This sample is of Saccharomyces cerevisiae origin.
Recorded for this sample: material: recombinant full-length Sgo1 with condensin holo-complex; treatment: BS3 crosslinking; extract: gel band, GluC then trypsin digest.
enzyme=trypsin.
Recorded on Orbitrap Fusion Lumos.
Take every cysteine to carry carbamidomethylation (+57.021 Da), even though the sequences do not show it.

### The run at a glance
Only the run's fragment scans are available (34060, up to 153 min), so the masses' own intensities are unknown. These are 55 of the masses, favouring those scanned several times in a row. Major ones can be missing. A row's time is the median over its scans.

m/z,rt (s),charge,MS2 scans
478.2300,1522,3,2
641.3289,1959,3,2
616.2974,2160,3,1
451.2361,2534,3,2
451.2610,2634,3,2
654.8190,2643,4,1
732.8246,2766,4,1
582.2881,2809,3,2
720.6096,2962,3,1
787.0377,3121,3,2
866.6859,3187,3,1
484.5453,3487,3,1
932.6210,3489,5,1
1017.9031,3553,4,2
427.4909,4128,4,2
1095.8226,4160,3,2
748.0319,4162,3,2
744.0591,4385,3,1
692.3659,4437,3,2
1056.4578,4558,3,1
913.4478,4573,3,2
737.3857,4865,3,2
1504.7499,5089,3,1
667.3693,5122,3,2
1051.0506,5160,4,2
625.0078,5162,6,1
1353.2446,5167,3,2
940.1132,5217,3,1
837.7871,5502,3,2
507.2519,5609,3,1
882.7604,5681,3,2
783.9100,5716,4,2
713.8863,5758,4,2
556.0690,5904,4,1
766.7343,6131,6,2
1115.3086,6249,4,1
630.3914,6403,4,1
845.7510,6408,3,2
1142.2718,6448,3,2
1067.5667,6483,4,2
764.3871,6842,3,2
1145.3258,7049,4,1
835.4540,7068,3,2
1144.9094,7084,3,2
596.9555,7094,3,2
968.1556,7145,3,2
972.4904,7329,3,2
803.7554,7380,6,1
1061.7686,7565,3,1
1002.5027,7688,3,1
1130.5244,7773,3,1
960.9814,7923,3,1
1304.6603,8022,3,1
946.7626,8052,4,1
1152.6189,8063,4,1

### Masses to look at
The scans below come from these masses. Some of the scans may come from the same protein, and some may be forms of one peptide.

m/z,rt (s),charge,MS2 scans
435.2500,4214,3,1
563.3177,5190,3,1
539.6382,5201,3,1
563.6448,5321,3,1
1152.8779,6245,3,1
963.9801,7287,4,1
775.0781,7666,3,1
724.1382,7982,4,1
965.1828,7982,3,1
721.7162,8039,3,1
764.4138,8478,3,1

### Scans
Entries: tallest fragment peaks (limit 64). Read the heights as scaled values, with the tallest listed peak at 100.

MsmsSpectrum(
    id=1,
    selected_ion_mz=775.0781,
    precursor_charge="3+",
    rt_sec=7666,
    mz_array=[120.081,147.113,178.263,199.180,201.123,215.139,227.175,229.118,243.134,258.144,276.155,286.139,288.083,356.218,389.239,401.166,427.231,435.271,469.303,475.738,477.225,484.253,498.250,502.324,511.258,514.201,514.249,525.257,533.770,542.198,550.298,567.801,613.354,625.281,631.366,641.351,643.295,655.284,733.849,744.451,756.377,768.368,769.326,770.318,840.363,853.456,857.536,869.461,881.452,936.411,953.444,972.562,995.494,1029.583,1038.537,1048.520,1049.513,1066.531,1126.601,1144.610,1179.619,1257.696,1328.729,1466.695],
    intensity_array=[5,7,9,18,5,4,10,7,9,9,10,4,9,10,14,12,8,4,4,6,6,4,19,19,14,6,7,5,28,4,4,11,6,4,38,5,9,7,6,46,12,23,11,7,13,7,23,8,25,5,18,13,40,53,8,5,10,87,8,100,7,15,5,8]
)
Fragment matches: y1 (147.113); y2 (276.155); y3 (389.239); y4 (502.324); y5 (631.366); y6 (744.451); y7 (857.536); y8 (972.562); y9 (1029.583); y10 (1144.610); y11 (1257.696); y12 (1328.729); b2 (227.175); b4 (435.271); b5 (550.298); b6 (768.368); b7 (881.452); b8 (995.494); b8(2+) (498.250); b9 (1066.531); b9(2+) (533.770); b10 (1179.619); b13 (1466.695); b13(2+) (733.849); y2-18 (258.144); y5-18 (613.354); y10-18 (1126.601); b9-18 (1048.520); b9-17 (1049.513); b9-17(2+) (525.257); a2 (199.180); a7 (853.456); a9 (1038.537); internal LD-28 (201.123); internal IE-28 (215.139); internal LD (229.118); internal IE (243.134); internal LDG (286.139); internal DGD (288.083); internal LIE (356.218); internal LDGD (401.166); internal LIEL (469.303); internal AHDW(diox) (542.198)
Candidates, best first:
#1 LIAHDW(diox)LNALDGDLIELLEK [good, 90%]
Protein: Condensin complex subunit 3 (YCG1, Q06680)

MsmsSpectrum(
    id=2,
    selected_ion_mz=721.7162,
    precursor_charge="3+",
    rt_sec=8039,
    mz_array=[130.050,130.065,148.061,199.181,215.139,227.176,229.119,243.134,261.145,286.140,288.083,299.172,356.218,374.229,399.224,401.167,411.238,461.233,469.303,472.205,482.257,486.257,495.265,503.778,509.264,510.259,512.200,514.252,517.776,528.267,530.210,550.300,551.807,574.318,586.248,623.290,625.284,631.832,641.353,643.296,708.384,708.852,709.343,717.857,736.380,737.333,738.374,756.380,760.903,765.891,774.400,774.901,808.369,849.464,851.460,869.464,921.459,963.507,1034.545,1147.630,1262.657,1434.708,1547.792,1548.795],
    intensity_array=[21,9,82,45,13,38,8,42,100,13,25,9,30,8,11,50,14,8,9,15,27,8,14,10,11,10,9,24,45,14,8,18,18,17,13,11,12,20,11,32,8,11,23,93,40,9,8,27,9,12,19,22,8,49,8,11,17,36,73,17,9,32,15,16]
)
Fragment matches: y1 (148.061); y2 (261.145); y3 (374.229); b2 (227.176); b5 (550.300); b6 (736.380); b7 (849.464); b8 (963.507); b8(2+) (482.257); b9 (1034.545); b9(2+) (517.776); b10 (1147.630); b10(2+) (574.318); b11 (1262.657); b11(2+) (631.832); b13 (1434.708); b13(2+) (717.857); b14 (1547.792); b14(2+) (774.400); y1-18 (130.050); y2-18 (243.134); y3-18 (356.218); b9-17(2+) (509.264); b13-18(2+) (708.852); b13-17(2+) (709.343); b14-17(2+) (765.891); a2 (199.181); a6 (708.384); internal LD (229.119); internal LDG (286.140); internal DGD (288.083); internal LNA (299.172); internal GDLI (399.224); internal LDGD (401.167); internal LIEL (469.303); b14(2+) 13C (774.901); b14 13C (1548.795)
Candidates, best first:
#1 LIAHDWLNALDGDLIELLE [firm, 99%]
Protein: Condensin complex subunit 3 (YCG1, Q06680)

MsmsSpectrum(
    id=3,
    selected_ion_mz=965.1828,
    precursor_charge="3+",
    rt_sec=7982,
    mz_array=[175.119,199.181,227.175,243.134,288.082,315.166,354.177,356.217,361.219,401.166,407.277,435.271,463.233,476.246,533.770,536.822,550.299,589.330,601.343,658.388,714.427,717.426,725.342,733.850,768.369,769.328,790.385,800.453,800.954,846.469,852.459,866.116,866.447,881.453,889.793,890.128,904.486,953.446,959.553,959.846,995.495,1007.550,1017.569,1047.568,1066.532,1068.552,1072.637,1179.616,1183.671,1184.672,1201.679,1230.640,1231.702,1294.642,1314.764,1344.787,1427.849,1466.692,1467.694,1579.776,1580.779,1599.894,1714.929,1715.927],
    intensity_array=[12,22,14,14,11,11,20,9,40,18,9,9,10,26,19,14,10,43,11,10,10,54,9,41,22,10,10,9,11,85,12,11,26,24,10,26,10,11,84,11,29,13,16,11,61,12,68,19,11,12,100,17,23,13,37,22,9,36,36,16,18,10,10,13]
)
Compared with scan 1, this peptide measures about 570.31 Da heavier. Recurring here: that scan's b6, b7, b8, b9, b9(2+), b10, b13 and b13(2+). Shifted by that mass: scan 1's y1 to 717.426 (y6 here), y2 to 846.469 (y7 here), y3 to 959.553 (y8 here), y4 to 1072.637 (y9 here), y5 to 1201.679 (y10 here).
Fragment matches: y1 (175.119); y3 (361.219); y4 (476.246); y5 (589.330); y6 (717.426); y7 (846.469); y8 (959.553); y9 (1072.637); y9(2+) (536.822); y10 (1201.679); y10(2+) (601.343); y11 (1314.764); y12 (1427.849); y12(2+) (714.427); y14 (1599.894); y14(2+) (800.453); y15 (1714.929); y22(3+) (866.116); y23(3+) (889.793); b2 (227.175); b4 (435.271); b5 (550.299); b6 (768.369); b7 (881.453); b8 (995.495); b9 (1066.532); b9(2+) (533.770); b10 (1179.616); b11 (1294.642); b13 (1466.692); b13(2+) (733.850); b14 (1579.776); b14(2+) (790.385); y10-18 (1183.671); b13-17(2+) (725.342); a2 (199.181); a4 (407.277); internal IE (243.134); internal DGD (288.082); internal LIE (356.217); internal LDGD (401.166); y14(2+) 13C (800.954); y22(3+) 13C (866.447); y23(3+) 13C (890.128); y10-18 13C (1184.672); b13 13C (1467.694); b14 13C (1580.779); y15 13C (1715.927)
Candidates, best first:
#1 LIAHDW(diox)LNALDGDLIELLEKLDVSR [good, 90%]
Protein: Condensin complex subunit 3 (YCG1, Q06680)

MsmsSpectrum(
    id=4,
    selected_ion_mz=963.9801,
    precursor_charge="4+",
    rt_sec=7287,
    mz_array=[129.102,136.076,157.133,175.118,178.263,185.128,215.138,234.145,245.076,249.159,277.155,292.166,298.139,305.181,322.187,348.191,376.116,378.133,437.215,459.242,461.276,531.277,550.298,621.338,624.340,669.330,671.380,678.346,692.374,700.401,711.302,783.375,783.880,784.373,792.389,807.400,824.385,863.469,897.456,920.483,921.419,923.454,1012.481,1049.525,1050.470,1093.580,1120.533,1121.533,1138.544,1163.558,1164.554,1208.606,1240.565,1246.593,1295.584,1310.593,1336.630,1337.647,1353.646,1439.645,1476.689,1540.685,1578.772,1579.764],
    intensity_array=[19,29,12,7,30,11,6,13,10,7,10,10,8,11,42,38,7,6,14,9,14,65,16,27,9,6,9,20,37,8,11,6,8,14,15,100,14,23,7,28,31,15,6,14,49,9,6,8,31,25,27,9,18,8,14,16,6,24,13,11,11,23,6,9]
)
Fragment matches: y2 (234.145); y3 (305.181); y5 (531.277); y6 (678.346); y7 (792.389); y9 (1050.470); y10 (1163.558); y1-18 (129.102); b26-17(2+) (1579.764); internal PEA (298.139); internal AIY (348.191); internal AIYL (461.276); imm Y (136.076); y10 13C (1164.554)
Candidates, best first:
#1 VEIAFLFRAIYLYCLDNNITEMLEENFPEASK [good, 90%]
Protein: Condensin complex subunit 3 (YCG1, Q06680)

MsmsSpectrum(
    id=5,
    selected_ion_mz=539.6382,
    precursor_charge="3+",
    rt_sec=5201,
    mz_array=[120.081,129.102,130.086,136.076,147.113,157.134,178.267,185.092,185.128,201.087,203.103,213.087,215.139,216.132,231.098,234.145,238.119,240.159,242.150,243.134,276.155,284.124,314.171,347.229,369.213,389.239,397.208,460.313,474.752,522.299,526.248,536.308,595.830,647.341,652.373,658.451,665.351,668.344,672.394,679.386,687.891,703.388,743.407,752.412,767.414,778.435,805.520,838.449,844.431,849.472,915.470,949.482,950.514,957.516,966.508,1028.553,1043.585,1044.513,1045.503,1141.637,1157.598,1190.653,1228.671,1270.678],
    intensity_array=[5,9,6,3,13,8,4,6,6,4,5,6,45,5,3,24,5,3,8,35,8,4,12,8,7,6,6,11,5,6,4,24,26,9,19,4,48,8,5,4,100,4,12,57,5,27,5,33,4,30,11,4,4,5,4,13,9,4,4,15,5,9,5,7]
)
Fragment matches: y1 (147.113); y2 (234.145); y3 (347.229); y4 (460.313); y6 (672.394); y9 (1043.585); y9(2+) (522.299); y10 (1190.653); y10(2+) (595.830); y11(2+) (652.373); y12(2+) (687.891); y13(2+) (752.412); b2 (243.134); b3 (314.171); b10 (1157.598); b11 (1270.678); y1-18 (129.102); y1-17 (130.086); y2-18 (216.132); y13-18(2+) (743.407); a2 (215.139); internal AL-28 (157.134); internal PD-28 (185.092); internal AL (185.128); internal EA (201.087); internal PD (213.087); imm F (120.081)
Candidates, best first:
#1 IEALFQSRPDILSK [firm, 99%]
Protein: Condensin complex subunit 3 (YCG1, Q06680)

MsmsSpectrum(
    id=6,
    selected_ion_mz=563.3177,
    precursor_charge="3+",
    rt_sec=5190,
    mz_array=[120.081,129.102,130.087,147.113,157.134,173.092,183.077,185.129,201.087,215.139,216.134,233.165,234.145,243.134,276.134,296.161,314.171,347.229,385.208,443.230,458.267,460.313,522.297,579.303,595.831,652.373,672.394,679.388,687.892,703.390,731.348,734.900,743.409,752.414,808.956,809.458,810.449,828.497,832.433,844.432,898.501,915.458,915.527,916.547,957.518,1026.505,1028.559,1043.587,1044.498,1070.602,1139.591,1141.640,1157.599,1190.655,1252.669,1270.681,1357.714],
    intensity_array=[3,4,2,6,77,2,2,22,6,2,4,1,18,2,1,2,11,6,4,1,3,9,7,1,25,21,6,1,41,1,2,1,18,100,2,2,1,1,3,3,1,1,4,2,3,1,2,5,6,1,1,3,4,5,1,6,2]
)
Compared with scan 5, this peptide measures about 71.04 Da heavier. Recurring here: scan 5's y6, y9, y9(2+), y10, y10(2+), y11(2+), y12(2+) and y13(2+). Moved by the same mass: scan 5's b2 to 314.171 (b3 here), b3 to 385.208 (b4 here).
Fragment matches: y1 (147.113); y2 (234.145); y3 (347.229); y4 (460.313); y6 (672.394); y7 (828.497); y8 (915.527); y8(2+) (458.267); y9 (1043.587); y9(2+) (522.297); y10 (1190.655); y10(2+) (595.831); y11(2+) (652.373); y12(2+) (687.892); y13(2+) (752.414); y14(2+) (808.956); b2 (185.129); b3 (314.171); b4 (385.208); y1-18 (129.102); y1-17 (130.087); y2-18 (216.134); y8-17 (898.501); y13-18(2+) (743.409); b3-18 (296.161); a2 (157.134); internal EA-28 (173.092); internal EA-18 (183.077); internal EA (201.087); internal IE-28 (215.139); internal IE (243.134); internal FQ (276.134); imm F (120.081); y14(2+) 13C (809.458)
Candidates, best first:
#1 AIEALFQSRPDILSK [firm, 99%]
Protein: Condensin complex subunit 3 (YCG1, Q06680)

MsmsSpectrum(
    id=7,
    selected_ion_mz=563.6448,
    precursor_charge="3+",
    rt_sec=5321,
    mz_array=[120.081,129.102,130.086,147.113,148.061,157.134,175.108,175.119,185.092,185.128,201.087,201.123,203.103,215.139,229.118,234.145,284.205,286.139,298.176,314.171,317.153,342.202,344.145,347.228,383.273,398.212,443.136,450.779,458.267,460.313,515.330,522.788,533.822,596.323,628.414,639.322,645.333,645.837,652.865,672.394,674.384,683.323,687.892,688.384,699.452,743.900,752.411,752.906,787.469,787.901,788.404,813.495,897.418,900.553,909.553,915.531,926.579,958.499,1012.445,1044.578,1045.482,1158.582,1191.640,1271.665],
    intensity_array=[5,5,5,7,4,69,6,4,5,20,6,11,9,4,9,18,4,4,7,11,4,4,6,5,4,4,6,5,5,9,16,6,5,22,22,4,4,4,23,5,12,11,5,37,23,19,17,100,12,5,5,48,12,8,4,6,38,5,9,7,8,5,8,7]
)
Relative to scan 6, this peptide measures about 0.98 Da heavier. Recurring here: that scan's b3, y1, y2, y3, y4, y6, y8 and y8(2+). Shifted by that mass, divided by the ion's charge: that scan's y9 to 1044.578, y9(2+) to 522.788, y10 to 1191.640, y10(2+) to 596.323, y11(2+) to 652.865.
Fragment matches: y1 (147.113); y2 (234.145); y3 (347.228); y4 (460.313); y6 (672.394); y8 (915.531); y8(2+) (458.267); y9 (1044.578); y9(2+) (522.788); y10 (1191.640); y10(2+) (596.323); y11(2+) (652.865); y12(2+) (688.384); y13(2+) (752.906); b2 (185.128); b3 (314.171); y1-18 (129.102); y1-17 (130.086); y13-18(2+) (743.900); a2 (157.134); internal EA (201.087); internal LS (201.123); internal DI (229.118); internal DIL (342.202); imm F (120.081)
Candidates, best first:
#1 AIEALFQ(deam)SRPDILSK [firm, 99%]
Protein: Condensin complex subunit 3 (YCG1, Q06680)

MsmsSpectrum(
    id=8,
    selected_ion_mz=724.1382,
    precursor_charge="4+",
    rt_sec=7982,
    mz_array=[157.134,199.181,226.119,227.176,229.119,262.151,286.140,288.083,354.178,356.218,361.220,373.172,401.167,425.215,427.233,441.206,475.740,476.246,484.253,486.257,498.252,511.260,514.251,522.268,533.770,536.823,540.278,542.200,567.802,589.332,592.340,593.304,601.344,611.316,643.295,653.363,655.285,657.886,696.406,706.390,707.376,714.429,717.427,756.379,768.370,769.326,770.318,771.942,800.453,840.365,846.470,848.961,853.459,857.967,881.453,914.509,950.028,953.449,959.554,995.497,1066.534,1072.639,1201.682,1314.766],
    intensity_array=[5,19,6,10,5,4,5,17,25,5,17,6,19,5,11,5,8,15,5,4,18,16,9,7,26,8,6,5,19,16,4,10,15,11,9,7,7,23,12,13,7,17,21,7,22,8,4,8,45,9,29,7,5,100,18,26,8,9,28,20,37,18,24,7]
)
Same neutral mass as scan 3, at another charge and at about the same time. Shared peaks include that scan's y8, y9, y9(2+), y10, y10(2+), y11, y12(2+) and y14(2+).
Fragment matches: y2 (262.151); y3 (361.220); y4 (476.246); y5 (589.332); y6 (717.427); y7 (846.470); y8 (959.554); y9 (1072.639); y9(2+) (536.823); y10 (1201.682); y10(2+) (601.344); y11 (1314.766); y11(2+) (657.886); y12(2+) (714.429); y13(2+) (771.942); y14(2+) (800.453); y15(2+) (857.967); y16(2+) (914.509); y17(2+) (950.028); b2 (227.176); b6 (768.370); b7 (881.453); b8 (995.497); b8(2+) (498.252); b9 (1066.534); b9(2+) (533.770); y10-18(2+) (592.340); y15-18(2+) (848.961); a2 (199.181); a7 (853.459); internal LD (229.119); internal LDG (286.140); internal DGD (288.083); internal LIE (356.218); internal LDGD (401.167); internal EKLD (486.257); internal AHDW(diox) (542.200)
Candidates, best first:
#1 LIAHDW(diox)LNALDGDLIELLEKLDVSR [good, 85%]
#2 something else [speculative, 15%]
Protein: Condensin complex subunit 3 (YCG1, Q06680)

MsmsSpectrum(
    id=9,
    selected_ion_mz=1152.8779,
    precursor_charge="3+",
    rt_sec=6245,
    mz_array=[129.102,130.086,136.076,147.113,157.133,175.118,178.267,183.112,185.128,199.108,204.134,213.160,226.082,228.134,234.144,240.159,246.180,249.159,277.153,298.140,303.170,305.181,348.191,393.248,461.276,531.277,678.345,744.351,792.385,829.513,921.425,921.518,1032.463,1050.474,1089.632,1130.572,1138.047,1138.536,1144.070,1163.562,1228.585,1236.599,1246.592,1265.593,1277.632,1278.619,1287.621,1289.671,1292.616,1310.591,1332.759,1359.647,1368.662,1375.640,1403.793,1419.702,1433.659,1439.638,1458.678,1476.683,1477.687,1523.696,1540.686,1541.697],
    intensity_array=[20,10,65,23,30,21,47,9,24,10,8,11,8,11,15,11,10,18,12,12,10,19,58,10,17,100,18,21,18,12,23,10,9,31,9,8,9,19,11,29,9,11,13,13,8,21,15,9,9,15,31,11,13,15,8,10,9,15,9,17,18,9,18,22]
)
Against scan 4, the neutral mass is about 396.28 Da lighter. Shared peaks include that scan's y2, y3, y5, y6, y7, y9 and y10.
Fragment matches: y1 (147.113); y2 (234.144); y3 (305.181); y5 (531.277); y6 (678.345); y7 (792.385); y8 (921.425); y9 (1050.474); y10 (1163.562); y11 (1310.591); y12 (1439.638); y13 (1540.686); y1-18 (129.102); y1-17 (130.086); y9-18 (1032.463); y11-64 (1246.592); y12-64 (1375.640); y13-64 (1476.683); b18-18(2+) (1138.536); internal PEA (298.140); internal AIY (348.191); internal AIYL (461.276); imm Y (136.076); y13-64 13C (1477.687); y13 13C (1541.697)
Candidates, best first:
#1 FLFRAIYLYCLDNNITEM(ox)LEENFPEASK [good, 90%]
Protein: Condensin complex subunit 3 (YCG1, Q06680)

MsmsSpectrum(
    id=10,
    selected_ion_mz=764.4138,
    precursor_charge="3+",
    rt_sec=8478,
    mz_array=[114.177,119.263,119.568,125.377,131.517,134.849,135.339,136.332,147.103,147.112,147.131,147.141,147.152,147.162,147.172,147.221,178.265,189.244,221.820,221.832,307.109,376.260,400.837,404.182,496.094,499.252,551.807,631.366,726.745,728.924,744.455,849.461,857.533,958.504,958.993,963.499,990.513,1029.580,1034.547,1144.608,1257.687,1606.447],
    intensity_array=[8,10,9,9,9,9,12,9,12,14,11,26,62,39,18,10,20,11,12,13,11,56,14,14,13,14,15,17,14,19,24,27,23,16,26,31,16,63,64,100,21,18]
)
Against scan 1, the neutral mass is about 31.99 Da lighter. Recurring here: that scan's y1, y5, y6, y7, y9, y10 and y11. Shifted by that mass: that scan's b7 to 849.461, b8 to 963.499, b9 to 1034.547.
Fragment matches: y1 (147.112); y5 (631.366); y6 (744.455); y7 (857.533); y9 (1029.580); y10 (1144.608); y11 (1257.687); b7 (849.461); b8 (963.499); b9 (1034.547)
Candidates, best first:
#1 LIAHDWLNALDGDLIELLEK [good, 90%]
Protein: Condensin complex subunit 3 (YCG1, Q06680)

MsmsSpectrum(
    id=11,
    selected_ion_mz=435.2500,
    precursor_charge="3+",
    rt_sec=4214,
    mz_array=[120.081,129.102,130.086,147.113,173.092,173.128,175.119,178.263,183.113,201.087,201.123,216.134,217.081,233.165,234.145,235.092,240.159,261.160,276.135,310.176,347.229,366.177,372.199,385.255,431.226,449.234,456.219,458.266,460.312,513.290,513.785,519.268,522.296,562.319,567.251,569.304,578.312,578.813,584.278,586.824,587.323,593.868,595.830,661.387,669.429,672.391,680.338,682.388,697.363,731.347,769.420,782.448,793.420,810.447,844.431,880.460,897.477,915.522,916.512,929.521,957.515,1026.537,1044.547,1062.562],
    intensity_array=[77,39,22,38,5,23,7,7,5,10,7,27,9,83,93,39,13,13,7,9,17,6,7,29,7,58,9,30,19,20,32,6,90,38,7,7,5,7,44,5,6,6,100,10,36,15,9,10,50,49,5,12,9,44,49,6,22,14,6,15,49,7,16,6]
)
Against scan 5, this peptide measures about 313.16 Da lighter. Shared peaks include scan 5's y1, y2, y3, y4, y6, y9(2+) and y10(2+). Shifted by that mass: that scan's b10 to 844.431 (b7 here), b11 to 957.515 (b8 here).
Fragment matches: y1 (147.113); y2 (234.145); y3 (347.229); y4 (460.312); y6 (672.391); y8 (915.522); y8(2+) (458.266); y9(2+) (522.296); y10(2+) (595.830); b2 (261.160); b7 (844.431); b8 (957.515); y1-18 (129.102); y1-17 (130.086); y2-18 (216.134); y9-18(2+) (513.290); y9-17(2+) (513.785); y10-18(2+) (586.824); a2 (233.165); a8 (929.521); internal LS-28 (173.128); internal LS-18 (183.113); internal LS (201.123); internal FQ (276.135); internal QSR (372.199); internal SRPD (456.219); internal FQSR (519.268); imm F (120.081); y10-18(2+) 13C (587.323)
Candidates, best first:
#1 LFQSRPDILSK [firm, 99%]
Protein: Condensin complex subunit 3 (YCG1, Q06680)

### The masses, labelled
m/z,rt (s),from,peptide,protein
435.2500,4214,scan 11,LFQSRPDILSK,YCG1
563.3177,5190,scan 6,AIEALFQSRPDILSK,YCG1
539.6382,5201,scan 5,IEALFQSRPDILSK,YCG1
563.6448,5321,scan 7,AIEALFQ(deam)SRPDILSK,YCG1
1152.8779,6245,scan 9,FLFRAIYLYCLDNNITEM(ox)LEENFPEASK,YCG1
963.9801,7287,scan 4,VEIAFLFRAIYLYCLDNNITEMLEENFPEASK,YCG1
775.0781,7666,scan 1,LIAHDW(diox)LNALDGDLIELLEK,YCG1
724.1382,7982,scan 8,LIAHDW(diox)LNALDGDLIELLEKLDVSR,YCG1
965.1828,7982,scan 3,LIAHDW(diox)LNALDGDLIELLEKLDVSR,YCG1
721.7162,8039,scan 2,LIAHDWLNALDGDLIELLE,YCG1
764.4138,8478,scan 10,LIAHDWLNALDGDLIELLEK,YCG1

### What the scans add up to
- Scans 1, 2, 3, 4, 5, 6, 7, 8, 9, 10 and 11: 8 peptides of Condensin complex subunit 3 (YCG1, Q06680). These scans cover residues 298-322, 329-343 and 356-387 of its 1035 residues.